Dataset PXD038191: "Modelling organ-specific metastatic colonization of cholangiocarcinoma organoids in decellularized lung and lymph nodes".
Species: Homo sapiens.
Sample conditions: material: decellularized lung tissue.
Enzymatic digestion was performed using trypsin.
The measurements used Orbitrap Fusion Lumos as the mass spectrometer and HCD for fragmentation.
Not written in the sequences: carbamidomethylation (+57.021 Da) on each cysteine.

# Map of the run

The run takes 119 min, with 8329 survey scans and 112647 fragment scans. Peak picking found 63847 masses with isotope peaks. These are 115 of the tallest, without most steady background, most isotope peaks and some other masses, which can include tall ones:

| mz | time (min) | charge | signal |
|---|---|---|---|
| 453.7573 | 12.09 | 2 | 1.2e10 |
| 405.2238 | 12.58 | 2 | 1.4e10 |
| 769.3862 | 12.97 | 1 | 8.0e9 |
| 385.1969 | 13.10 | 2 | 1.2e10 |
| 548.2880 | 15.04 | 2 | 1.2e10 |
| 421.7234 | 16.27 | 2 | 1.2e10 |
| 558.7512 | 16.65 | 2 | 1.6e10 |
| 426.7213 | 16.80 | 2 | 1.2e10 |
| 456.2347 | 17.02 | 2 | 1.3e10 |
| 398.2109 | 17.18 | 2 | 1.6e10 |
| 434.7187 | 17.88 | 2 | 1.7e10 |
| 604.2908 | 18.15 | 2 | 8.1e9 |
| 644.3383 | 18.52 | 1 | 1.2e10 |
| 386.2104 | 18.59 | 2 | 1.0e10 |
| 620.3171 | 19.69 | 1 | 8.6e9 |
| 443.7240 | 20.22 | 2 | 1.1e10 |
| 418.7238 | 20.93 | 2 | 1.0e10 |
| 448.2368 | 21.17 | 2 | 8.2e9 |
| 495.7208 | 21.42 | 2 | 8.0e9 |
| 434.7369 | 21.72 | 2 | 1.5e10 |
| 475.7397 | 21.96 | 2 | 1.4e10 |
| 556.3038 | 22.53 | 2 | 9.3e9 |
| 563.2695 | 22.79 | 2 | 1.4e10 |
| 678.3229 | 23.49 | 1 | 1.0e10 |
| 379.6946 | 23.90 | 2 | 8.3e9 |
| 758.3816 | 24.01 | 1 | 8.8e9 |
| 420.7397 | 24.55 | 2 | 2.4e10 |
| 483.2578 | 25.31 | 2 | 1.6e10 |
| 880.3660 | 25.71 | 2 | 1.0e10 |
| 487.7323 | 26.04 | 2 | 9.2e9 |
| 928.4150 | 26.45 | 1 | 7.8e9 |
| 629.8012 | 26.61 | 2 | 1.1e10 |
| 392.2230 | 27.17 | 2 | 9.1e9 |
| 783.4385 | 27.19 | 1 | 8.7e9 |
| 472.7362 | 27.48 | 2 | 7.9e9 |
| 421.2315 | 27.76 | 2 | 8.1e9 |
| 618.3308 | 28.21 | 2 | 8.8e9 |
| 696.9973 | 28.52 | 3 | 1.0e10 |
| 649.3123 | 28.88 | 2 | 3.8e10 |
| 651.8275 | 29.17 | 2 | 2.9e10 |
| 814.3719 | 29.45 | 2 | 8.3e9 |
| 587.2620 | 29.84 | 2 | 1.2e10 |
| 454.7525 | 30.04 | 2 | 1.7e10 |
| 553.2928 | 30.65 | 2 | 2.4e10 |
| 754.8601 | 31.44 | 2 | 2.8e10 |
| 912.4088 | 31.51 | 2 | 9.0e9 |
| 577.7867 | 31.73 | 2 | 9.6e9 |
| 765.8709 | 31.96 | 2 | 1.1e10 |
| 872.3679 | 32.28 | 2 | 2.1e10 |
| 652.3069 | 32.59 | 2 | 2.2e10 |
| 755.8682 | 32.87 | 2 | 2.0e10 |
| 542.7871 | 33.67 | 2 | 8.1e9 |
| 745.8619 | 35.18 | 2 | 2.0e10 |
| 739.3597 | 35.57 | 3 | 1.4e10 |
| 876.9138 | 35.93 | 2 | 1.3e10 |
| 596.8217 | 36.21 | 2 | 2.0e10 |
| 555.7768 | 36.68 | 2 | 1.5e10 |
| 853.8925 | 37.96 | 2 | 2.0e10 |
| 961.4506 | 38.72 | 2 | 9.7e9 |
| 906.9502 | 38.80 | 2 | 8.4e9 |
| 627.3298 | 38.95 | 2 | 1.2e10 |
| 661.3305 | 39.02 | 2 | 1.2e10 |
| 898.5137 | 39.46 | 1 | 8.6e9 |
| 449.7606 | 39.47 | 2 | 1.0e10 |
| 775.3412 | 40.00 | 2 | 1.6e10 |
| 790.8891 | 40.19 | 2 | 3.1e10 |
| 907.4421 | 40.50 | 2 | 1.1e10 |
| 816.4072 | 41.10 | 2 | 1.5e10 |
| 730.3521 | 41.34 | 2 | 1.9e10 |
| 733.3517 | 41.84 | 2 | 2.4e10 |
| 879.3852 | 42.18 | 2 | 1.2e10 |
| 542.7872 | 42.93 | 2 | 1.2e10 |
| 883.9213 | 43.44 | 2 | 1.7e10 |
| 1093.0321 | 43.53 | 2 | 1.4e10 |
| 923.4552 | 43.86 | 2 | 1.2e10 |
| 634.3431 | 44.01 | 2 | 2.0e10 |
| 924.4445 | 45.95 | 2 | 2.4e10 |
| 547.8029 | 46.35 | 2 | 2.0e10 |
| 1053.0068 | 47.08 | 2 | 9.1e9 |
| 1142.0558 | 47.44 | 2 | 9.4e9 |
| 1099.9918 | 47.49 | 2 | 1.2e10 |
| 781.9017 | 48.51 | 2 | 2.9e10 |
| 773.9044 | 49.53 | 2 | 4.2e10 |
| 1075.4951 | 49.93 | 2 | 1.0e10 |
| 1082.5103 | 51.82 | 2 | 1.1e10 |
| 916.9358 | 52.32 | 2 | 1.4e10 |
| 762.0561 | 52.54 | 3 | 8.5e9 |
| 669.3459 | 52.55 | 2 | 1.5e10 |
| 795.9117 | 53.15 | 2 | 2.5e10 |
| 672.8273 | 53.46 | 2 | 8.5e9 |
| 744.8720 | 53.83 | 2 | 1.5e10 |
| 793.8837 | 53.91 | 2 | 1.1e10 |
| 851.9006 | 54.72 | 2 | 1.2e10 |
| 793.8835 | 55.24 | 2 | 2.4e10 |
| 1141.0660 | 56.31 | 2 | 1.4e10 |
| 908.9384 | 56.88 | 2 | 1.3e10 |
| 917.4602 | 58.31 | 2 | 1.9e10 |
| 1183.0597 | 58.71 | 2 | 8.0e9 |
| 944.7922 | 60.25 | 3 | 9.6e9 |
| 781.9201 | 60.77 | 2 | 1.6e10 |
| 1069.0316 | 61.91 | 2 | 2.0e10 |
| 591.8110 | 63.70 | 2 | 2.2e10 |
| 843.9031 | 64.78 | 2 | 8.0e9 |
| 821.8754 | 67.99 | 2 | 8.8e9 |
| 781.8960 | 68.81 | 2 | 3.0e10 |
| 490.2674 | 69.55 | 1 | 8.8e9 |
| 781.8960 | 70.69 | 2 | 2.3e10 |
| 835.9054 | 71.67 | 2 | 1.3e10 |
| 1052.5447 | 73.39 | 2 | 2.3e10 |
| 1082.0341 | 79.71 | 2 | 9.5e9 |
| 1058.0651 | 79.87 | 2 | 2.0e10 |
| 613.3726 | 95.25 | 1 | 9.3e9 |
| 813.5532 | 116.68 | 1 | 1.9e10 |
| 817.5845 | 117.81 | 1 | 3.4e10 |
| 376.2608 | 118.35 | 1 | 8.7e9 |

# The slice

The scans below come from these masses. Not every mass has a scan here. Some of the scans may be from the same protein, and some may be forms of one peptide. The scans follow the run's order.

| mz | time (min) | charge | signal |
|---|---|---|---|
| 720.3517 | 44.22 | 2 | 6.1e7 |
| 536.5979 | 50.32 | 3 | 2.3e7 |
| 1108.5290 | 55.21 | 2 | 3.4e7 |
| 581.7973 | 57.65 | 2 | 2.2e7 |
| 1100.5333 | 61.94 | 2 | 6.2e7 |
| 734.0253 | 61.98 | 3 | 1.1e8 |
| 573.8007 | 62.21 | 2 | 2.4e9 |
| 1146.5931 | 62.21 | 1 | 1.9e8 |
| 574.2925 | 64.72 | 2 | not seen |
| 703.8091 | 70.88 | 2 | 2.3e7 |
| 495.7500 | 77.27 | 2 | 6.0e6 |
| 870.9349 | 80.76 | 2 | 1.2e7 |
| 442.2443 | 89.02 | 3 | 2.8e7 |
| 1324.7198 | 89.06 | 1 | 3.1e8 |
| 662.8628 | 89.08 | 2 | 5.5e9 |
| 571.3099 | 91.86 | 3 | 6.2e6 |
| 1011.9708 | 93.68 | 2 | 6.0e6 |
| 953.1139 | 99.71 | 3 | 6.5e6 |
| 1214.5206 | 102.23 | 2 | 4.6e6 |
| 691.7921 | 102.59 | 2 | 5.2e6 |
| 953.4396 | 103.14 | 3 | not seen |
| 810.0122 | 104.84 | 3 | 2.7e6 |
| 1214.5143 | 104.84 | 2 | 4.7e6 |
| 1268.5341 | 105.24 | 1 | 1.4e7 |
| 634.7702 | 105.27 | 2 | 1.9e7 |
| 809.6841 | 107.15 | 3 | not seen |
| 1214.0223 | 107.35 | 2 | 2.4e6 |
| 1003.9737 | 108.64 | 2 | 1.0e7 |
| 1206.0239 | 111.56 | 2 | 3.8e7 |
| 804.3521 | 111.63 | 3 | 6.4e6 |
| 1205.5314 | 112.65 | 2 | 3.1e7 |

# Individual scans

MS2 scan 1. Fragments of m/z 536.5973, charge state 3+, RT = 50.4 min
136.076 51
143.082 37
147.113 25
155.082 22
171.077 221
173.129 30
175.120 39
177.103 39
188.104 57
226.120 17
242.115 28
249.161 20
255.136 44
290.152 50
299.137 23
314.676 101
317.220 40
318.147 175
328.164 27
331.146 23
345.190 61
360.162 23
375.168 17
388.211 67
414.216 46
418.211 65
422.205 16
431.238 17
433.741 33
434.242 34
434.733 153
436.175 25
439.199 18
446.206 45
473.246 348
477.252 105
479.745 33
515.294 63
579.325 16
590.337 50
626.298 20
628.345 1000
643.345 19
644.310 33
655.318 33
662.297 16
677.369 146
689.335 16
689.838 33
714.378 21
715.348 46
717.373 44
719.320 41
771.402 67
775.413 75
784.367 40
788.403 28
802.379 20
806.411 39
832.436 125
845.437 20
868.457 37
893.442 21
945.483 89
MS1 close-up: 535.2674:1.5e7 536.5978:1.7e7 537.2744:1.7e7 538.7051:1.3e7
Best hit: YIHTEASESLCGLK
Assignment confidence: 0.99
Fragment matches: 136.076 [immonium Y], 147.113 [y1], 249.161 [a2], 317.220 [y3], 414.216 [b3], 477.252 [y4], 590.337 [y5], 626.298 [b5-H2O], 644.310 [b5], 677.369 [y6], 715.348 [b6], 784.367 [b7-H2O], 788.403 [y7-H2O], 802.379 [b7], 806.411 [y7], 893.442 [y8]

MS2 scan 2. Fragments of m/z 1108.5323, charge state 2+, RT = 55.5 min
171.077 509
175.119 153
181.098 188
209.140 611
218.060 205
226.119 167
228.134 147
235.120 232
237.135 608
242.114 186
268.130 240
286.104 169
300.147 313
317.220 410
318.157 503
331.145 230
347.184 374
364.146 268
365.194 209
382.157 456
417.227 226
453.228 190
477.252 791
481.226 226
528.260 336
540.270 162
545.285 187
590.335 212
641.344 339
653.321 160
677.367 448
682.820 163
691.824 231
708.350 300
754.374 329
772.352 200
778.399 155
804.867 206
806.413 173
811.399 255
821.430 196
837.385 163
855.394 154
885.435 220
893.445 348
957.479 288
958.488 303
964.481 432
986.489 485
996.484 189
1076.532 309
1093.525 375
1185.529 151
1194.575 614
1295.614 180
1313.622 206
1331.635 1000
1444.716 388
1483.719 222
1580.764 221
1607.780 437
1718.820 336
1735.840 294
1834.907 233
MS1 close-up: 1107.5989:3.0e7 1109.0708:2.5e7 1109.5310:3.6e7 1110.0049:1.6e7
Compared with scan 1, the neutral mass is about 608.28 Da heavier. The peaks in common include that scan's y3, y4, y5, y6, y7 and y8.
Best hit: M(+15.99)PHVQYIHTEASESLCGLK
Assignment confidence: 0.99
Fragment matches: 181.098 [b2-CH4SO], 209.140 [internal-HV-CO], 218.060 [internal-CG], 228.134 [internal-VQ], 235.120 [internal-PH], 237.135 [internal-HV], 317.220 [y3], 318.157 [b3-CH4SO], 331.145 [internal-LCG], 364.146 [b3-H2O], 365.194 [internal-HVQ], 382.157 [b3], 417.227 [b4-CH4SO], 453.228 [a4], 477.252 [y4], 481.226 [b4], 528.260 [internal-HVQY], 545.285 [b5-CH4SO], 590.335 [y5], 677.367 [y6], 708.350 [b6-CH4SO], 772.352 [b6], 804.867 [b14-H2O²⁺], 806.413 [y7], 821.430 [b7-CH4SO], 885.435 [b7], 893.445 [y8], 964.481 [y9], 986.489 [y17²⁺], 1076.532 [prec-CH4SO²⁺], 1093.525 [y10], 1194.575 [y11], 1313.622 [y12-H2O], 1331.635 [y12], 1444.716 [y13], 1607.780 [y14], 1718.820 [y15-NH3], 1735.840 [y15], 1834.907 [y16]

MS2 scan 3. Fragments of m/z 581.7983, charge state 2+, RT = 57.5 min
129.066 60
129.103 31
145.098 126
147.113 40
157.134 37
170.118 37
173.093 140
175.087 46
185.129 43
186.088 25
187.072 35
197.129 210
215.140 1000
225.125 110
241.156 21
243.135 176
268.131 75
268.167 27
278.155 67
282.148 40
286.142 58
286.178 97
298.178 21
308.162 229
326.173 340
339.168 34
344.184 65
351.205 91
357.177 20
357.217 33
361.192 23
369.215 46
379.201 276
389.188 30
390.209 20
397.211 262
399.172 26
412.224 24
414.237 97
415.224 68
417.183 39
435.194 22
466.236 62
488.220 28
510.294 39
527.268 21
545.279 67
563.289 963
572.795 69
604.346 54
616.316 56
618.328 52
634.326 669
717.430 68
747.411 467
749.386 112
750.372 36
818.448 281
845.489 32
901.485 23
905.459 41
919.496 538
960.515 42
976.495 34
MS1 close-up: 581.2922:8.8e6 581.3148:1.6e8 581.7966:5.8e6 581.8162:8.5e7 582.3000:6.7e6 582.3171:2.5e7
Best hit: W(+15.99)DQLTLSQR
Assignment confidence: 0.40
Fragment matches: 175.087 [a1], 390.209 [y3], 414.237 [y7-H2O²⁺], 572.795 [prec-H2O²⁺], 604.346 [y5], 717.430 [y6], 845.489 [y7], 960.515 [y8]

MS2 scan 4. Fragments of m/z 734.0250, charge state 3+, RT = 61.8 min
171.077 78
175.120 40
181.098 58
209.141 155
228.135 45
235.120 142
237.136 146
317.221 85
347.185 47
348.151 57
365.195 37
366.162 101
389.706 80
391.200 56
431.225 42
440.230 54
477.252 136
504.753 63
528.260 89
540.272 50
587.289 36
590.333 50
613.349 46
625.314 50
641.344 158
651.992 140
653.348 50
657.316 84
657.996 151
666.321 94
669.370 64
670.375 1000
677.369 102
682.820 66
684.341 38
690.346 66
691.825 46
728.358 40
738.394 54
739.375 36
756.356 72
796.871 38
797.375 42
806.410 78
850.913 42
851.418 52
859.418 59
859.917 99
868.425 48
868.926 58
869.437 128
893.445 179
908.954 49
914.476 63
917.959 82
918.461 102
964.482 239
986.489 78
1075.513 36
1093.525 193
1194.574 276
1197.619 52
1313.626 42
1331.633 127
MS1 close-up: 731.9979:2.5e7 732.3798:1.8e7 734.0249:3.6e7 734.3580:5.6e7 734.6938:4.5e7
Relative to scan 2, this peptide measures about 16.00 Da lighter. Shared peaks include that scan's y6, y7, y8, y9, y10, y11, y12 and y17²⁺. Moved by the same mass: scan 2's b3 to 366.162, b6 to 756.356, b7 to 869.437.
Best hit: MPHVQYIHTEASESLCGLK
Assignment confidence: 0.99
Fragment matches: 209.141 [internal-HV-CO], 228.135 [internal-VQ], 235.120 [internal-PH], 237.136 [internal-HV], 317.221 [y3], 348.151 [b3-H2O], 365.195 [internal-HVQ], 366.162 [b3], 391.200 [internal-VQY], 477.252 [y4], 528.260 [internal-HVQY], 590.333 [y5], 625.314 [internal-PHVQY], 657.316 [y12-H2O²⁺], 657.996 [y17³⁺], 666.321 [y12²⁺], 677.369 [y6], 690.346 [y18³⁺], 728.358 [prec-NH3³⁺], 738.394 [internal-PHVQYI], 756.356 [b6], 796.871 [b14-H2O²⁺], 797.375 [b14-H2O²⁺ iso1], 806.410 [y7], 859.418 [y15-H2O²⁺], 859.917 [y15-NH3²⁺], 868.425 [y15²⁺], 868.926 [y15²⁺ iso1], 869.437 [b7], 893.445 [y8], 908.954 [y16-H2O²⁺], 917.959 [y16²⁺], 918.461 [y16²⁺ iso1], 964.482 [y9], 986.489 [y17²⁺], 1075.513 [y10-H2O], 1093.525 [y10], 1194.574 [y11], 1313.626 [y12-H2O], 1331.633 [y12]

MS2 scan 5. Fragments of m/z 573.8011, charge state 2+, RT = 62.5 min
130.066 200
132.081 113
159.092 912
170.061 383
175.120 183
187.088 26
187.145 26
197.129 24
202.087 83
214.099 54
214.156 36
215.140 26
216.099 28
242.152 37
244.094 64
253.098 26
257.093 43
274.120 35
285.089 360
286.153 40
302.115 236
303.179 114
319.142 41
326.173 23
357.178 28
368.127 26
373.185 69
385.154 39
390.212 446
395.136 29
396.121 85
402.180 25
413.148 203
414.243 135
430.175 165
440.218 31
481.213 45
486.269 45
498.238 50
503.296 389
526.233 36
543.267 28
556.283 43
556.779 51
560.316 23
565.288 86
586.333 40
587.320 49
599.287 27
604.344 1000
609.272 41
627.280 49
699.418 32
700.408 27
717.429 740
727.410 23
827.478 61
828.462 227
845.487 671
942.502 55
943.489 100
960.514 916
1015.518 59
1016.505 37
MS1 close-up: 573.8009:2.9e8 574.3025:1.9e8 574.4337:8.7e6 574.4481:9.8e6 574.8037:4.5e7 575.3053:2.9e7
Best hit: WDQLTLSQR
Assignment confidence: 0.99
Fragment matches: 159.092 [immonium W], 175.120 [y1], 187.145 [internal-LT-CO], 197.129 [internal-LT-H2O], 214.156 [internal-QL-CO], 215.140 [internal-LT], 216.099 [internal-SQ], 242.152 [internal-QL], 244.094 [internal-DQ], 274.120 [a2], 286.153 [y2-NH3], 302.115 [b2], 303.179 [y2], 357.178 [internal-DQL], 373.185 [y3-NH3], 390.212 [y3], 402.180 [a3], 413.148 [b3-NH3], 414.243 [y7-H2O²⁺], 430.175 [b3], 486.269 [y4-NH3], 503.296 [y4], 526.233 [b4-NH3], 565.288 [prec-NH3²⁺], 586.333 [y5-H2O], 587.320 [y5-NH3], 604.344 [y5], 627.280 [b5-NH3], 699.418 [y6-H2O], 700.408 [y6-NH3], 717.429 [y6], 827.478 [y7-H2O], 828.462 [y7-NH3], 845.487 [y7], 942.502 [y8-H2O], 943.489 [y8-NH3], 960.514 [y8]

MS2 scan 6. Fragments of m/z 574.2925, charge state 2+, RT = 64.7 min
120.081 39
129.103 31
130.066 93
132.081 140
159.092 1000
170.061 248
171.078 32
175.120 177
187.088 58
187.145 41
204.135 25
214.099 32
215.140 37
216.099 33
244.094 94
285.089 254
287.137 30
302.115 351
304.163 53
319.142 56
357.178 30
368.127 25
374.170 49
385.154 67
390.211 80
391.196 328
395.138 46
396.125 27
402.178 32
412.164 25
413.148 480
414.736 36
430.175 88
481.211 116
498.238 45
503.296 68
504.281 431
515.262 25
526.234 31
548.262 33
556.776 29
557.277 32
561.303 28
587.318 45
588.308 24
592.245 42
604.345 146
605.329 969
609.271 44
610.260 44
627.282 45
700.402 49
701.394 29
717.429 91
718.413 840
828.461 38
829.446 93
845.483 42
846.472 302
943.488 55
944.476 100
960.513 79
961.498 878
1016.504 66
Relative to scan 5, this peptide measures about 0.98 Da heavier. The peaks in common include that scan's b2, b3 and y1. Shifted by that mass: scan 5's y2 to 304.163, y3 to 391.196, y4 to 504.281, y5 to 605.329, y6 to 718.413.
Best hit: WDQLTLSQ(+0.98)R
Assignment confidence: 0.99
Fragment matches: 159.092 [immonium W], 175.120 [y1], 187.145 [internal-LT-CO], 215.140 [internal-LT], 216.099 [internal-DQ-CO], 244.094 [internal-DQ], 287.137 [y2-NH3], 302.115 [b2], 304.163 [y2], 357.178 [internal-DQL], 374.170 [y3-NH3], 391.196 [y3], 402.178 [a3], 412.164 [b3-H2O], 413.148 [b3-NH3], 414.736 [y7-H2O²⁺], 430.175 [b3], 504.281 [y4], 526.234 [b4-NH3], 587.318 [y5-H2O], 588.308 [y5-NH3], 605.329 [y5], 627.282 [b5-NH3], 700.402 [y6-H2O], 701.394 [y6-NH3], 718.413 [y6], 828.461 [y7-H2O], 829.446 [y7-NH3], 846.472 [y7], 943.488 [y8-H2O], 944.476 [y8-NH3], 961.498 [y8]

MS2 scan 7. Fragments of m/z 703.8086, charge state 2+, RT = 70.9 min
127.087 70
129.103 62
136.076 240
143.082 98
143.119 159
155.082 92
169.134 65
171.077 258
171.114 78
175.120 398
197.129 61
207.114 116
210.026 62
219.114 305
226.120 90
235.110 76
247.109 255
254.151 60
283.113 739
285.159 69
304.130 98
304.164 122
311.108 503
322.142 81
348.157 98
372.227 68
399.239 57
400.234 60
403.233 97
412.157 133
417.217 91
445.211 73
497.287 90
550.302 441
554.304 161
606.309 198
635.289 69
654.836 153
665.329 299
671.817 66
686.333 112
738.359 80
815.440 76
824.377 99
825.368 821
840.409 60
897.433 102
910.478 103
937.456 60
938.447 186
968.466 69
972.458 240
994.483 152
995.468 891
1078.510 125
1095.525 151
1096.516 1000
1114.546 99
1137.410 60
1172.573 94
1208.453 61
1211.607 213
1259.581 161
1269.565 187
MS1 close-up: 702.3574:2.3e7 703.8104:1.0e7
Best hit: M(+15.99)YTGLCN(+0.98)FVER
Assignment confidence: 0.99
Fragment matches: 136.076 [immonium Y], 143.119 [internal-GL-CO], 171.114 [internal-GL], 175.120 [y1], 247.109 [b2-CH4SO], 283.113 [a2], 304.130 [internal-YTG-H2O], 304.164 [y2], 311.108 [b2], 322.142 [internal-YTG], 348.157 [b3-CH4SO], 403.233 [y3], 412.157 [b3], 550.302 [y4], 665.329 [y5], 671.817 [prec-CH4SO²⁺], 825.368 [y6], 938.447 [y7], 995.468 [y8], 1078.510 [y9-H2O], 1096.516 [y9], 1259.581 [y10]

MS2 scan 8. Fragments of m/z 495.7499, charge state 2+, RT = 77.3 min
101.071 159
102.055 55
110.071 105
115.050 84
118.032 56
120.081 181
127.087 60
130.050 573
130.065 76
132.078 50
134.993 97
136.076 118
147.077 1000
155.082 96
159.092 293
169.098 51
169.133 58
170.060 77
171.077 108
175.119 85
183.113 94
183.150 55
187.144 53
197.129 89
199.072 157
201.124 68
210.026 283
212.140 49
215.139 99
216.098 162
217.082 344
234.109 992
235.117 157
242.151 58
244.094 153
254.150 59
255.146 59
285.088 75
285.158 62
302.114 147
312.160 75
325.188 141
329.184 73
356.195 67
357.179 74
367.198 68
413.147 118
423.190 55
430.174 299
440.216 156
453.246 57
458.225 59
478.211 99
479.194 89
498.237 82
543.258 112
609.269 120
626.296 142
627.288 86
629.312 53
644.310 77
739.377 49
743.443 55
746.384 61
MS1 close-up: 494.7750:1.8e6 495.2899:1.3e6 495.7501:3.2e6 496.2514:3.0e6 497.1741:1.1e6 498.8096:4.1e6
Compared with scan 5, the neutral mass is about 156.10 Da lighter. Shared peaks include that scan's b2 and b3. Shifted by that mass: scan 5's y2 to 147.077 (y1 here), y3 to 234.109 (y2 here).
Best hit: WDQLTLSQ
Assignment confidence: 0.99
Fragment matches: 101.071 [immonium Q], 130.050 [y1-NH3], 147.077 [y1], 159.092 [immonium W], 183.113 [internal-LS-H2O], 187.144 [internal-LT-CO], 197.129 [internal-LT-H2O], 201.124 [internal-LS], 215.139 [internal-LT], 216.098 [y2-H2O], 217.082 [y2-NH3], 234.109 [y2], 242.151 [internal-QL], 244.094 [internal-DQ], 302.114 [b2], 329.184 [y3-H2O], 357.179 [internal-DQL], 413.147 [b3-NH3], 430.174 [b3], 458.225 [internal-DQLT], 543.258 [b4], 626.296 [b5-H2O], 644.310 [b5], 739.377 [b6-H2O]

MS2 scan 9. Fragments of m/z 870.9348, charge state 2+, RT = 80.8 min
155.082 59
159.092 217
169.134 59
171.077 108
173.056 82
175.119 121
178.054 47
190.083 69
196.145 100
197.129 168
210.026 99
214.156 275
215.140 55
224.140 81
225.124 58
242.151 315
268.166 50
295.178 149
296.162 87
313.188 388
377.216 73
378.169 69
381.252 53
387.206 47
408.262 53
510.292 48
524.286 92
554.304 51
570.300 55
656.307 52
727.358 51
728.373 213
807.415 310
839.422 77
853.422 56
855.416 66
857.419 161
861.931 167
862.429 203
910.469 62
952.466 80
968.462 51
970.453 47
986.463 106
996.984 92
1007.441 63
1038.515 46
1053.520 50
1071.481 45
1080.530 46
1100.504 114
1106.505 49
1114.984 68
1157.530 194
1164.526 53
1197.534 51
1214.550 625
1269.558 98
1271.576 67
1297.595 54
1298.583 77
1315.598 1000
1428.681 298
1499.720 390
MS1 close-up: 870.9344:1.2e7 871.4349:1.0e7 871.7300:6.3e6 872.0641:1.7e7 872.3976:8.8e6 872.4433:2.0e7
Best hit: QLAITGGNEEGFFTTR
Assignment confidence: 0.99
Fragment matches: 175.119 [y1], 197.129 [internal-IT-H2O], 214.156 [a2], 215.140 [internal-IT], 224.140 [b2-H2O], 225.124 [b2-NH3], 242.151 [b2], 295.178 [b3-H2O], 296.162 [b3-NH3], 313.188 [b3], 377.216 [y3], 408.262 [b4-H2O], 510.292 [b5-NH3], 524.286 [y4], 728.373 [y6], 857.419 [y7], 861.931 [prec-H2O²⁺], 862.429 [prec-NH3²⁺], 986.463 [y8], 1100.504 [y9], 1157.530 [y10], 1214.550 [y11], 1297.595 [y12-H2O], 1315.598 [y12], 1428.681 [y13], 1499.720 [y14]

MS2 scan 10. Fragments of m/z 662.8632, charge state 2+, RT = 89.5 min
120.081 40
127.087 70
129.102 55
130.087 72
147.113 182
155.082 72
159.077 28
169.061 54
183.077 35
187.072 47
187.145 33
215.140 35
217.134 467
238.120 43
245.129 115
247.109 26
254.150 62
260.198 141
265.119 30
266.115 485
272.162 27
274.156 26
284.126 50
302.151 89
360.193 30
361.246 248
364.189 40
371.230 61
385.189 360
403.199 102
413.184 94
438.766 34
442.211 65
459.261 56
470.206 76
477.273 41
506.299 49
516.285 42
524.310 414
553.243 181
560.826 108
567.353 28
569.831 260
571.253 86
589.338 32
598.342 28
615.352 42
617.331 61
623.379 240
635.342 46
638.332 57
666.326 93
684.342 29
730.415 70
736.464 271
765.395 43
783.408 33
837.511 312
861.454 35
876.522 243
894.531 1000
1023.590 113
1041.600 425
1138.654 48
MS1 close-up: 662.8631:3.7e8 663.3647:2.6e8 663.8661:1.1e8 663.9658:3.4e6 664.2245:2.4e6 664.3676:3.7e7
Best hit: EGPFGTLVYTIK
Assignment confidence: 0.99
Fragment matches: 120.081 [immonium F], 127.087 [internal-GP-CO], 129.102 [y1-H2O], 130.087 [y1-NH3], 147.113 [y1], 155.082 [internal-GP], 159.077 [a2], 169.061 [b2-H2O], 187.072 [b2], 187.145 [internal-TL-CO], 215.140 [internal-TL], 217.134 [internal-PF-CO], 245.129 [internal-PF], 247.109 [internal-YT-H2O], 254.150 [internal-GTL-H2O], 260.198 [y2], 265.119 [internal-YT], 266.115 [b3-H2O], 272.162 [internal-GTL], 284.126 [b3], 302.151 [internal-GPF], 361.246 [y3], 364.189 [internal-VYT], 371.230 [internal-GTLV], 403.199 [internal-PFGT], 413.184 [b4-H2O], 438.766 [y8-H2O²⁺], 470.206 [b5-H2O], 477.273 [internal-TLVY], 506.299 [y4-H2O], 516.285 [internal-PFGTL], 524.310 [y4], 560.826 [y10-H2O²⁺], 569.831 [y10²⁺], 571.253 [b6-H2O], 589.338 [y11-H2O²⁺], 598.342 [y11²⁺], 615.352 [internal-PFGTLV], 623.379 [y5], 684.342 [b7-H2O], 736.464 [y6], 783.408 [b8-H2O], 837.511 [y7], 876.522 [y8-H2O], 894.531 [y8], 1023.590 [y9-H2O], 1041.600 [y9], 1138.654 [y10]

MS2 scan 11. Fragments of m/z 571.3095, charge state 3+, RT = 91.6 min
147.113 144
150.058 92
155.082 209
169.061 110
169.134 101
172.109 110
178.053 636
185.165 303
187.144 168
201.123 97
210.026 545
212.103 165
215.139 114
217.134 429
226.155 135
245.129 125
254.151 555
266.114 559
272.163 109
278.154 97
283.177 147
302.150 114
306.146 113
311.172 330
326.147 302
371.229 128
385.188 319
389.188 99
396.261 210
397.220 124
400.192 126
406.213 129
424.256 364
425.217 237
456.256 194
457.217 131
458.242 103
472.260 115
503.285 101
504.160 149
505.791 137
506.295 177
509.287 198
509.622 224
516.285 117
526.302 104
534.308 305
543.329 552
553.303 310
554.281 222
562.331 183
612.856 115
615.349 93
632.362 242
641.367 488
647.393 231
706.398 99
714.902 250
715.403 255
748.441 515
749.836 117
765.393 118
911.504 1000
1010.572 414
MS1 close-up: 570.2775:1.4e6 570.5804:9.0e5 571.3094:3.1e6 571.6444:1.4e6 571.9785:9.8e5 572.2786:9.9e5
Relative to scan 10, this peptide measures about 387.19 Da heavier. Recurring here: that scan's y1. Shifted by that mass: scan 10's y2 to 647.393 (y5 here), y3 to 748.441 (y6 here), y4 to 911.504 (y7 here), y5 to 1010.572 (y8 here).
Best hit: EGPFGTLVYTIKQMK
Assignment confidence: 0.99
Fragment matches: 147.113 [y1], 169.061 [b2-H2O], 254.151 [internal-GTL-H2O], 266.114 [b3-H2O], 272.163 [internal-GTL], 278.154 [y2], 302.150 [internal-GPF], 306.146 [internal-FGT], 371.229 [internal-GTLV], 389.188 [y3-NH3], 406.213 [y3], 456.256 [y7²⁺], 505.791 [y8²⁺], 506.295 [internal-YTIK], 509.287 [y13³⁺], 509.622 [y13³⁺ iso1], 516.285 [internal-PFGTL], 534.308 [y4], 562.331 [y9²⁺], 612.856 [y10²⁺], 615.349 [internal-PFGTLV], 632.362 [y11-H2O²⁺], 641.367 [y11²⁺], 647.393 [y5], 714.902 [y12²⁺], 715.403 [y12²⁺ iso1], 748.441 [y6], 911.504 [y7], 1010.572 [y8]

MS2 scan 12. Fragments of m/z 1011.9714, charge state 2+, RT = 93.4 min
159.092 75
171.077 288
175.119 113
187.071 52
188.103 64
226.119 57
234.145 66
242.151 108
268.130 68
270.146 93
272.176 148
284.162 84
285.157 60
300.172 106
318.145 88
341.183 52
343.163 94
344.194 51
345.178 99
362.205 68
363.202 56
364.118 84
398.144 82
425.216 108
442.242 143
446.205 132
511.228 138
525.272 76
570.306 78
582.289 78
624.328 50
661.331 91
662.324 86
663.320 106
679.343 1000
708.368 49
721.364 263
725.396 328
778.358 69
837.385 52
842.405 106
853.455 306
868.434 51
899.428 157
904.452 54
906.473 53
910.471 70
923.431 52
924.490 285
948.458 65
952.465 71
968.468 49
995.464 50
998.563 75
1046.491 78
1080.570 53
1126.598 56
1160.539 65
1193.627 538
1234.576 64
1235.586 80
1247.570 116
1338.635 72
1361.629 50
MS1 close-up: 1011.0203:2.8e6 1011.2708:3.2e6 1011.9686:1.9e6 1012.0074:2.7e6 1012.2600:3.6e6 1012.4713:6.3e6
Best hit: LWTDM(+15.99)LSNFGYPGYQSK
Assignment confidence: 0.99
Fragment matches: 159.092 [immonium W], 234.145 [y2], 272.176 [a2], 300.172 [b2], 318.145 [internal-GYP], 344.194 [y3-H2O], 345.178 [y3-NH3], 362.205 [y3], 364.118 [internal-TDM(+15.99)], 446.205 [internal-PGYQ], 525.272 [y4], 582.289 [y5], 661.331 [y6-H2O], 679.343 [y6], 842.405 [y7], 899.428 [y8], 1046.491 [y9], 1160.539 [y10], 1247.570 [y11]

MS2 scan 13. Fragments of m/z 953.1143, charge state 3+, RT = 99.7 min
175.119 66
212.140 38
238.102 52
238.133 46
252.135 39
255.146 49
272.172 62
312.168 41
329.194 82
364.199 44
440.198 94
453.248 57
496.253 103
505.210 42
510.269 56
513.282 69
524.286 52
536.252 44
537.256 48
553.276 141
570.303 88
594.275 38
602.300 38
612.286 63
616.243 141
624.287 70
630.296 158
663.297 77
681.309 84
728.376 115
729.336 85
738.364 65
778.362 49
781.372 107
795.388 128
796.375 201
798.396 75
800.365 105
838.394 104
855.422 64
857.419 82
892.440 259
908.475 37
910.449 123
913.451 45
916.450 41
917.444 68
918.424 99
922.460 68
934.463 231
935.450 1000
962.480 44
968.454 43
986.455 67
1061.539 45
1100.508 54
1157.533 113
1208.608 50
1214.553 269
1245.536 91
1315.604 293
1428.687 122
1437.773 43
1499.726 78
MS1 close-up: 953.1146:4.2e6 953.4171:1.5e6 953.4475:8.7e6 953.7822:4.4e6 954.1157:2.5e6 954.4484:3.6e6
Against scan 9, the neutral mass is about 1116.47 Da heavier. Recurring here: that scan's y7, y8, y9, y10, y11, y12, y13 and y14.
Best hit: MGPSSAVPGDSMQLAITGGNEEGFFTTR
Assignment confidence: 0.90
Fragment matches: 175.119 [y1], 524.286 [y4], 602.300 [a7], 612.286 [b7-H2O], 616.243 [internal-PGDSMQ], 630.296 [b7], 728.376 [y6], 798.396 [y15-NH3²⁺], 857.419 [y7], 968.454 [y8-H2O], 986.455 [y8], 1100.508 [y9], 1157.533 [y10], 1214.553 [y11], 1245.536 [b13], 1315.604 [y12], 1428.687 [y13], 1499.726 [y14]

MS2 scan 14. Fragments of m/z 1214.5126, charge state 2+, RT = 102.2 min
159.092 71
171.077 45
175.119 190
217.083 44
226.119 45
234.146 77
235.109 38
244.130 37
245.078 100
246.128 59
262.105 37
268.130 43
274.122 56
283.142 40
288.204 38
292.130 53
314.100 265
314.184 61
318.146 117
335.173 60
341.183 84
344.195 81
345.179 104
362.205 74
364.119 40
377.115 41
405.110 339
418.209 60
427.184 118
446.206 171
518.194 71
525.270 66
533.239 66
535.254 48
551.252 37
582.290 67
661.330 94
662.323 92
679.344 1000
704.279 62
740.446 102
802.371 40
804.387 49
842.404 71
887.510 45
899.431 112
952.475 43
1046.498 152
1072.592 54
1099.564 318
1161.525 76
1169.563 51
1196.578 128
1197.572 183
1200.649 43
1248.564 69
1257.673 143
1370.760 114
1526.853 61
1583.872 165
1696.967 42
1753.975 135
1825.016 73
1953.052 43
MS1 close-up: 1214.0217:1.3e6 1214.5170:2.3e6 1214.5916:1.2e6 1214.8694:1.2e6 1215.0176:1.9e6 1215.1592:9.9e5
Compared with scan 12, this peptide measures about 405.08 Da heavier. Recurring here: scan 12's y2, y3, y4, y5, y6, y7, y8 and y9.
Best hit: N(+0.98)ECLWTDM(+15.99)LSN(+0.98)FGYPGYQSK
Assignment confidence: 0.98
Fragment matches: 159.092 [immonium W], 217.083 [a2], 234.146 [y2], 245.078 [b2], 246.128 [internal-CL-CO], 274.122 [internal-CL], 292.130 [internal-YQ], 318.146 [internal-GYP], 344.195 [y3-H2O], 345.179 [y3-NH3], 362.205 [y3], 364.119 [internal-TDM(+15.99)], 377.115 [a3], 405.110 [b3], 446.206 [internal-PGYQ], 518.194 [b4], 525.270 [y4], 533.239 [internal-PGYQS], 582.290 [y5], 661.330 [y6-H2O], 662.323 [y6-NH3], 679.344 [y6], 704.279 [b5], 842.404 [y7], 899.431 [y8], 1046.498 [y9], 1161.525 [y10], 1248.564 [y11]

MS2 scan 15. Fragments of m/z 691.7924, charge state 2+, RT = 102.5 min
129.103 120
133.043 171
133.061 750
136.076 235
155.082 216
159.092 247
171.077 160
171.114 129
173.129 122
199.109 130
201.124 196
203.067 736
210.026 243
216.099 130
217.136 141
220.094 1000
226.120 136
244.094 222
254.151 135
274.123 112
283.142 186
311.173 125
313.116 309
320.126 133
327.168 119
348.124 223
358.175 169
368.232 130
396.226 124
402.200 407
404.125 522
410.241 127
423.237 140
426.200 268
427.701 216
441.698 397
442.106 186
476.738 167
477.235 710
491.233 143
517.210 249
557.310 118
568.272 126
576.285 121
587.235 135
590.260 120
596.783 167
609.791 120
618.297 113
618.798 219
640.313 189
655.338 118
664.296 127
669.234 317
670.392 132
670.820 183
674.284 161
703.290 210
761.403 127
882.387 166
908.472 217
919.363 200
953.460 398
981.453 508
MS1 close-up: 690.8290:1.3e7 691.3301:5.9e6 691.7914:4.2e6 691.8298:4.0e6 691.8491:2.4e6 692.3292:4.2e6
Best hit: NECLWTDMLSN
Assignment confidence: 0.99
Fragment matches: 133.043 [immonium C(cam)], 133.061 [y1], 159.092 [immonium W], 203.067 [y2-NH3], 216.099 [a2], 220.094 [y2], 244.094 [b2], 348.124 [internal-TDM], 404.125 [b3], 517.210 [b4], 703.290 [b5], 919.363 [b7]

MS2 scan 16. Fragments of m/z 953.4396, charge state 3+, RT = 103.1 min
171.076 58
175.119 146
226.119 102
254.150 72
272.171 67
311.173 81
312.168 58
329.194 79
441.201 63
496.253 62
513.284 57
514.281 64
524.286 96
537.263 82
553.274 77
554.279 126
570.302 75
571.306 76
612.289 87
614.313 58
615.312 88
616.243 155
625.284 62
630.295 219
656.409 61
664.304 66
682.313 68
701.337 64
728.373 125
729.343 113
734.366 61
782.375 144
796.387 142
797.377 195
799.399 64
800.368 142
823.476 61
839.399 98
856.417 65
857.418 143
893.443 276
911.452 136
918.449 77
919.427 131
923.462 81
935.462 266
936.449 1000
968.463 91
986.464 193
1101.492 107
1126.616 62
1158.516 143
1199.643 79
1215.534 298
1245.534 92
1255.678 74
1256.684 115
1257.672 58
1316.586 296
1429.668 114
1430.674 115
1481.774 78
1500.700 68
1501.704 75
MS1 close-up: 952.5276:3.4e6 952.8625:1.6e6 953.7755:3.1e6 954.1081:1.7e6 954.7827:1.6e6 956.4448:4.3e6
Relative to scan 13, the neutral mass is about 0.98 Da heavier. Recurring here: scan 13's b7, b13, y1, y4, y6, y7 and y8. Moved by the same mass: that scan's y9 to 1101.492, y10 to 1158.516, y11 to 1215.534, y12 to 1316.586, y14 to 1500.700.
Best hit: MGPSSAVPGDSMQLAITGGN(+0.98)EEGFFTTR
Assignment confidence: 0.90
Fragment matches: 175.119 [y1], 254.150 [internal-VPG], 524.286 [y4], 612.289 [b7-H2O], 616.243 [internal-PGDSMQ], 630.295 [b7], 728.373 [y6], 839.399 [y7-H2O], 857.418 [y7], 968.463 [y8-H2O], 986.464 [y8], 1101.492 [y9], 1158.516 [y10], 1215.534 [y11], 1245.534 [b13], 1316.586 [y12], 1429.668 [b15], 1430.674 [b15 iso1], 1500.700 [y14], 1501.704 [y14 iso1]

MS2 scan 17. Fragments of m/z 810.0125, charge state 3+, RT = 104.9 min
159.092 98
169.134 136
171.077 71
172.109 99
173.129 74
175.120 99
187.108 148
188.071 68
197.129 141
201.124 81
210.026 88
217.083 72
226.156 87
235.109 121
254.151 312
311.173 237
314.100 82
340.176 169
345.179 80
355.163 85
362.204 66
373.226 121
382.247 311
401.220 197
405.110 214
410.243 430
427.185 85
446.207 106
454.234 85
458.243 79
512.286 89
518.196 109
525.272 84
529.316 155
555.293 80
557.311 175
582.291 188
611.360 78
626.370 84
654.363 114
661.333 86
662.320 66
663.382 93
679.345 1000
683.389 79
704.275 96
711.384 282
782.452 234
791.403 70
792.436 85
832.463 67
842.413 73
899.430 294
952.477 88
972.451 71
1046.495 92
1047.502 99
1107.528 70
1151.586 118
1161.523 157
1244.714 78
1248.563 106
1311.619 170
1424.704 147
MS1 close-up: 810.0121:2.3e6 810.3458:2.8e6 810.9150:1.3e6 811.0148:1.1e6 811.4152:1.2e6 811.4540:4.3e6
The same neutral mass as scan 14, at another charge, but 3 min later. Shared peaks include that scan's y4, y5, y6, y7, y8, y9, y10 and y11.
Best hit: N(+0.98)ECLWTDM(+15.99)LSN(+0.98)FGYPGYQSK
Assignment confidence: 0.95
Fragment matches: 159.092 [immonium W], 217.083 [a2], 340.176 [y6²⁺], 345.179 [y3-NH3], 362.204 [y3], 401.220 [internal-LWT], 405.110 [b3], 446.207 [internal-PGYQ], 518.196 [b4], 525.272 [y4], 582.291 [y5], 661.333 [y6-H2O], 662.320 [y6-NH3], 679.345 [y6], 704.275 [b5], 842.413 [y7], 899.430 [y8], 1046.495 [y9], 1047.502 [y9 iso1], 1161.523 [y10], 1248.563 [y11]

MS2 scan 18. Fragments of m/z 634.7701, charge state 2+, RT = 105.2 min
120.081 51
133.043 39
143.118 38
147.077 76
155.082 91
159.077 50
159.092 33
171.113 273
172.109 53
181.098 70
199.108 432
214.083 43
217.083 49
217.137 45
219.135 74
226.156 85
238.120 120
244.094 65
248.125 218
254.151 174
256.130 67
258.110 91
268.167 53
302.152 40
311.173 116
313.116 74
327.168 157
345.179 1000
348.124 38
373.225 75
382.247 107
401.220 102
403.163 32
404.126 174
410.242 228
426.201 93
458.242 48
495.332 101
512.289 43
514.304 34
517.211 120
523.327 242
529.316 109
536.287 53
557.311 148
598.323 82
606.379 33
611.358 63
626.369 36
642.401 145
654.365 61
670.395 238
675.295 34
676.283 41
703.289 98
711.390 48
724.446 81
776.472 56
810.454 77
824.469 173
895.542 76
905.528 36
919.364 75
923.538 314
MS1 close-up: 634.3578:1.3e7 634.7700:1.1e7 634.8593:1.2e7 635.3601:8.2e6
Relative to scan 15, this peptide measures about 114.04 Da lighter. Recurring here: that scan's b2, b3, b4, b5 and b7.
Best hit: NECLWTDMLS
Assignment confidence: 0.85
Fragment matches: 133.043 [immonium C(cam)], 159.092 [immonium W], 219.135 [y2], 244.094 [b2], 404.126 [b3], 517.211 [b4], 675.295 [a5], 703.289 [b5], 919.364 [b7]

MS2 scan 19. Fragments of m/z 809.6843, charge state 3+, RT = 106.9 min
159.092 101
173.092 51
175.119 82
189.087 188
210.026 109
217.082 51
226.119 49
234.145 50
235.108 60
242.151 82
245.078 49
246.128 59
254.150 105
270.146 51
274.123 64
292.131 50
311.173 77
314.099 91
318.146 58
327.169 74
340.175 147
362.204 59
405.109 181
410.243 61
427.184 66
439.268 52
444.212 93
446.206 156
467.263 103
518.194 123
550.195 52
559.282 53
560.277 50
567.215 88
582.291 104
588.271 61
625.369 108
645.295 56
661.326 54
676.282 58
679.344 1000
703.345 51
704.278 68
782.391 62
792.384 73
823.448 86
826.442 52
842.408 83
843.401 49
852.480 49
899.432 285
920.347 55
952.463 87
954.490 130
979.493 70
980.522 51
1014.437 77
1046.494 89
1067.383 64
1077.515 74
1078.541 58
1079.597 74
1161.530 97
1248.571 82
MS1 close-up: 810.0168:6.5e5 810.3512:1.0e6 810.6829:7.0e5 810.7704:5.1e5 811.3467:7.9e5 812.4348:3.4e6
Compared with scan 14, this peptide measures about 0.98 Da lighter. Recurring here: that scan's b5, y2, y3, y5, y6, y7, y8 and y9.
Best hit: N(+0.98)ECLWTDM(+15.99)LSNFGYPGYQSK
Assignment confidence: 0.98
Fragment matches: 159.092 [immonium W], 173.092 [y3-NH3²⁺], 217.082 [a2], 234.145 [y2], 245.078 [b2], 246.128 [internal-CL-CO], 274.123 [internal-CL], 292.131 [internal-YQ], 318.146 [internal-GYP], 340.175 [y6²⁺], 362.204 [y3], 405.109 [b3], 446.206 [internal-PGYQ], 518.194 [b4], 550.195 [internal-WTDM(+15.99)], 582.291 [y5], 661.326 [y6-H2O], 676.282 [a5], 679.344 [y6], 704.278 [b5], 842.408 [y7], 899.432 [y8], 920.347 [b7], 1046.494 [y9], 1067.383 [b8]

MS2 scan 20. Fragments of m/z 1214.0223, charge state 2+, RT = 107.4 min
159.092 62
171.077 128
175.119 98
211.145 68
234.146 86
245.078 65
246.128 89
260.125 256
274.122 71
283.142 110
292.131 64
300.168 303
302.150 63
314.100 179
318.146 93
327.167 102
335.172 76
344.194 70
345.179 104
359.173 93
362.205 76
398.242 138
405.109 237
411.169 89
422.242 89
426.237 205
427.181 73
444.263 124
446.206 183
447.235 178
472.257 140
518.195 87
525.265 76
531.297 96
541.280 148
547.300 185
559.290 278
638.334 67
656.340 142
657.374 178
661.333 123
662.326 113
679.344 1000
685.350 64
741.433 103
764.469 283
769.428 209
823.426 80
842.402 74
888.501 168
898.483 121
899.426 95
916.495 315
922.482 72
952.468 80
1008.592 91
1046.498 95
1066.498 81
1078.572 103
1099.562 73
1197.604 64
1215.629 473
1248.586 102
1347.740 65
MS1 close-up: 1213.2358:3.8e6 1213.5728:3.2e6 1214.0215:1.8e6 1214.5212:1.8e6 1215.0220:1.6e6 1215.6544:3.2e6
The same neutral mass as scan 19, at another charge. Shared peaks include scan 19's b3, b4, y2, y3, y6, y7, y8 and y9.
Best hit: N(+0.98)ECLWTDM(+15.99)LSNFGYPGYQSK
Assignment confidence: 0.95
Fragment matches: 159.092 [immonium W], 234.146 [y2], 245.078 [b2], 318.146 [internal-GYP], 344.194 [y3-H2O], 345.179 [y3-NH3], 362.205 [y3], 405.109 [b3], 446.206 [internal-PGYQ], 518.195 [b4], 525.265 [y4], 661.333 [y6-H2O], 679.344 [y6], 842.402 [y7], 899.426 [y8], 1046.498 [y9]

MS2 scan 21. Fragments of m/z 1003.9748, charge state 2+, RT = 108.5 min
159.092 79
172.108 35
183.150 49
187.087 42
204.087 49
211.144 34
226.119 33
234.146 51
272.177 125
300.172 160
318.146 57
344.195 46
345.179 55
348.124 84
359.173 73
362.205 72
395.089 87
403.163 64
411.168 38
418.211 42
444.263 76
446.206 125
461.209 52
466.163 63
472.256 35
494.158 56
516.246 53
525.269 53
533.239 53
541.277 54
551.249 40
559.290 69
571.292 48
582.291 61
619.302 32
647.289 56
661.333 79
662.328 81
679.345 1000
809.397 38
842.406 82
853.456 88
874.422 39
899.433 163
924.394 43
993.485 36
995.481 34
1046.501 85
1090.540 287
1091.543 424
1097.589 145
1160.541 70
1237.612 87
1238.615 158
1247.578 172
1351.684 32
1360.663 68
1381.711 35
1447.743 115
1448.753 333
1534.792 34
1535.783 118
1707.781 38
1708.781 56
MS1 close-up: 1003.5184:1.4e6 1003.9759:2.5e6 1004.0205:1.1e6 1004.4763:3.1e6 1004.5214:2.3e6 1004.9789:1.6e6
Compared with scan 12, the neutral mass is about 15.99 Da lighter. Shared peaks include scan 12's y4, y5, y6, y7, y8, y9, y10 and y11.
Best hit: LWTDMLSNFGYPGYQSK
Assignment confidence: 0.99
Fragment matches: 159.092 [immonium W], 234.146 [y2], 272.177 [a2], 300.172 [b2], 318.146 [internal-GYP], 344.195 [y3-H2O], 345.179 [y3-NH3], 348.124 [internal-TDM], 362.205 [y3], 403.163 [internal-WTD], 446.206 [internal-MLSN], 461.209 [internal-TDML], 516.246 [b4], 525.269 [y4], 533.239 [internal-PGYQS], 582.291 [y5], 647.289 [b5], 661.333 [y6-H2O], 679.345 [y6], 842.406 [y7], 899.433 [y8], 1046.501 [y9], 1160.541 [y10], 1247.578 [y11], 1360.663 [y12], 1707.781 [y15], 1708.781 [y15 iso1]

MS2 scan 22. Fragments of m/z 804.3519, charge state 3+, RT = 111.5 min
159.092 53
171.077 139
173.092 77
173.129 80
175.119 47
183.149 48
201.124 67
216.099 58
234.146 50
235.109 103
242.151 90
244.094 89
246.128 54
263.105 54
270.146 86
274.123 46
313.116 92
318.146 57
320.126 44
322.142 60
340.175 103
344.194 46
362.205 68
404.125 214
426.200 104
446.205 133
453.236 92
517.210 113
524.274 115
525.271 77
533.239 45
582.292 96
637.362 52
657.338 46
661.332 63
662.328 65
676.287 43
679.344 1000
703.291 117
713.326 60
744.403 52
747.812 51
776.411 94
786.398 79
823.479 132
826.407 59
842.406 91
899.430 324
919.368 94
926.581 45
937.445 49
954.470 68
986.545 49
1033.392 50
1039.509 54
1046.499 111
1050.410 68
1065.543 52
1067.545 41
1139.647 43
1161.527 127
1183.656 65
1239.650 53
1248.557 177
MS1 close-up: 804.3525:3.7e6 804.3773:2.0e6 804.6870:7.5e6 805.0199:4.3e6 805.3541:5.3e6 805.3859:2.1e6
Compared with scan 20, the neutral mass is about 16.00 Da lighter. The peaks in common include scan 20's y2, y3, y4, y6, y7, y8 and y9.
Best hit: NECLWTDMLSN(+0.98)FGYPGYQSK
Assignment confidence: 0.99
Fragment matches: 159.092 [immonium W], 173.092 [y3-NH3²⁺], 173.129 [internal-LS-CO], 201.124 [internal-LS], 216.099 [a2], 234.146 [y2], 235.109 [internal-N(+0.98)F-CO], 244.094 [b2], 246.128 [internal-CL-CO], 263.105 [internal-N(+0.98)F], 274.123 [internal-CL], 318.146 [internal-GYP], 320.126 [internal-N(+0.98)FG], 340.175 [y6²⁺], 344.194 [y3-H2O], 362.205 [y3], 404.125 [b3], 446.205 [internal-PGYQ], 517.210 [b4], 525.271 [y4], 533.239 [internal-PGYQS], 582.292 [y5], 661.332 [y6-H2O], 679.344 [y6], 703.291 [b5], 842.406 [y7], 899.430 [y8], 919.368 [b7], 1046.499 [y9], 1050.410 [b8], 1161.527 [y10], 1248.557 [y11]

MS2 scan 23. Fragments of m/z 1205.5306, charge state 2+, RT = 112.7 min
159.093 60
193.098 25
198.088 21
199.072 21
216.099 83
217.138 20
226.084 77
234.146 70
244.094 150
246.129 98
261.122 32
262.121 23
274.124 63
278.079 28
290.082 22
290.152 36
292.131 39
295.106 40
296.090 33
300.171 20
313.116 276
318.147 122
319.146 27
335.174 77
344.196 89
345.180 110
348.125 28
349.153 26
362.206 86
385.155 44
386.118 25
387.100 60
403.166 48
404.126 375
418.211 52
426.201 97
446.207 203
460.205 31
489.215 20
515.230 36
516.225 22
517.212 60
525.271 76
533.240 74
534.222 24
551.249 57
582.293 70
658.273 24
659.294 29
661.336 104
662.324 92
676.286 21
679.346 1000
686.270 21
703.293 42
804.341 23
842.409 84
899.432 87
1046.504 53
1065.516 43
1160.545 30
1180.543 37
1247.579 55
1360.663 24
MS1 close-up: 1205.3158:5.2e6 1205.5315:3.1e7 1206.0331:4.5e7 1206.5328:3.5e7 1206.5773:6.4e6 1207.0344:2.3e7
Against scan 22, this peptide measures about 0.99 Da lighter. Shared peaks include that scan's y2, y3, y4, y5, y6, y7, y8 and y9. Moved by the same mass: that scan's y10 to 1160.545, y11 to 1247.579.
Best hit: NECLWTDMLSNFGYPGYQSK
Assignment confidence: 0.99
Fragment matches: 159.093 [immonium W], 216.099 [a2], 226.084 [b2-H2O], 234.146 [y2], 244.094 [b2], 246.129 [internal-CL-CO], 262.121 [internal-NF], 274.124 [internal-CL], 290.082 [internal-EC], 292.131 [internal-YQ], 300.171 [internal-LW], 318.147 [internal-GYP], 344.196 [y3-H2O], 345.180 [y3-NH3], 348.125 [internal-TDM], 349.153 [internal-SNF], 362.206 [y3], 385.155 [internal-ECL-H2O], 386.118 [b3-H2O], 387.100 [b3-NH3], 403.166 [internal-ECL], 404.126 [b3], 446.207 [internal-MLSN], 460.205 [internal-CLW], 489.215 [a4], 517.212 [b4], 525.271 [y4], 533.240 [internal-PGYQS], 582.293 [y5], 661.336 [y6-H2O], 662.324 [y6-NH3], 679.346 [y6], 686.270 [b5-NH3], 703.293 [b5], 804.341 [b6], 842.409 [y7], 899.432 [y8], 1046.504 [y9], 1160.545 [y10], 1247.579 [y11], 1360.663 [y12]

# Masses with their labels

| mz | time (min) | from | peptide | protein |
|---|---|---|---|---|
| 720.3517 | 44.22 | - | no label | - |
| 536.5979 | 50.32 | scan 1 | YIHTEASESLCGLK | TIMP3 |
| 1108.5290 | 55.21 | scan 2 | M(+15.99)PHVQYIHTEASESLCGLK | TIMP3 |
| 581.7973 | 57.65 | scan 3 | W(+15.99)DQLTLSQR (only a guess) | TIMP3, if the peptide is right |
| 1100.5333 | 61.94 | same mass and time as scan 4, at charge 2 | MPHVQYIHTEASESLCGLK | TIMP3 |
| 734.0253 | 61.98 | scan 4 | MPHVQYIHTEASESLCGLK | TIMP3 |
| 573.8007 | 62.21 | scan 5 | WDQLTLSQR | TIMP3 |
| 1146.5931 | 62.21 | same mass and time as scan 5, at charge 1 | WDQLTLSQR | TIMP3 |
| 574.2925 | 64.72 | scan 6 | WDQLTLSQ(+0.98)R | TIMP3 |
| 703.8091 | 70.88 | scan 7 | M(+15.99)YTGLCN(+0.98)FVER | TIMP3 |
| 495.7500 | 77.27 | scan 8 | WDQLTLSQ | TIMP3 |
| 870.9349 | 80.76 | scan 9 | QLAITGGNEEGFFTTR | FBLN1 |
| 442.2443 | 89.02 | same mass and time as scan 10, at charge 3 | EGPFGTLVYTIK | TIMP3 |
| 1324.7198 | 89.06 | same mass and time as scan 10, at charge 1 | EGPFGTLVYTIK | TIMP3 |
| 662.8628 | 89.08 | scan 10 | EGPFGTLVYTIK | TIMP3 |
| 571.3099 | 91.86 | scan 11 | EGPFGTLVYTIKQMK | TIMP3 |
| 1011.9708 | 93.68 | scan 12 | LWTDM(+15.99)LSNFGYPGYQSK | TIMP3 |
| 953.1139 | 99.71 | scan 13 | MGPSSAVPGDSMQLAITGGNEEGFFTTR | FBLN1 |
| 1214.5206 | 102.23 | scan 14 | N(+0.98)ECLWTDM(+15.99)LSN(+0.98)FGYPGYQSK | TIMP3 |
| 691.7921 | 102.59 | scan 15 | NECLWTDMLSN | TIMP3 |
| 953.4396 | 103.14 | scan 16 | MGPSSAVPGDSMQLAITGGN(+0.98)EEGFFTTR | FBLN1 |
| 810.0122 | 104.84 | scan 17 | N(+0.98)ECLWTDM(+15.99)LSN(+0.98)FGYPGYQSK | TIMP3 |
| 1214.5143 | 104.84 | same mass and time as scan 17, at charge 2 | N(+0.98)ECLWTDM(+15.99)LSN(+0.98)FGYPGYQSK | TIMP3 |
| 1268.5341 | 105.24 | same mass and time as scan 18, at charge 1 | NECLWTDMLS | TIMP3 |
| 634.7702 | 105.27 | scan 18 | NECLWTDMLS | TIMP3 |
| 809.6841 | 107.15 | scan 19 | N(+0.98)ECLWTDM(+15.99)LSNFGYPGYQSK | TIMP3 |
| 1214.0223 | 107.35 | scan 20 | N(+0.98)ECLWTDM(+15.99)LSNFGYPGYQSK | TIMP3 |
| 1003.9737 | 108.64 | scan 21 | LWTDMLSNFGYPGYQSK | TIMP3 |
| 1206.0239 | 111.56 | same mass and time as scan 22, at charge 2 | NECLWTDMLSN(+0.98)FGYPGYQSK | TIMP3 |
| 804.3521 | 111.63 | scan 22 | NECLWTDMLSN(+0.98)FGYPGYQSK | TIMP3 |
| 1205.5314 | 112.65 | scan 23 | NECLWTDMLSNFGYPGYQSK | TIMP3 |

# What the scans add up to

- Scans 1, 2, 4, 5, 6, 7, 8, 10, 11, 12, 14, 15, 17, 18, 19, 20, 21, 22 and 23: 11 peptides of Metalloproteinase inhibitor 3 (TIMP3, P35625). These scans cover residues 54-68, 76-94, 113-132 and 161-180 of its 211 residues. Scan 3 may belong here too.
- Scans 9, 13 and 16: 2 peptides of Isoform C of Fibulin-1 (FBLN1, P23142-4). These scans cover residues 606-633 of its 683 residues.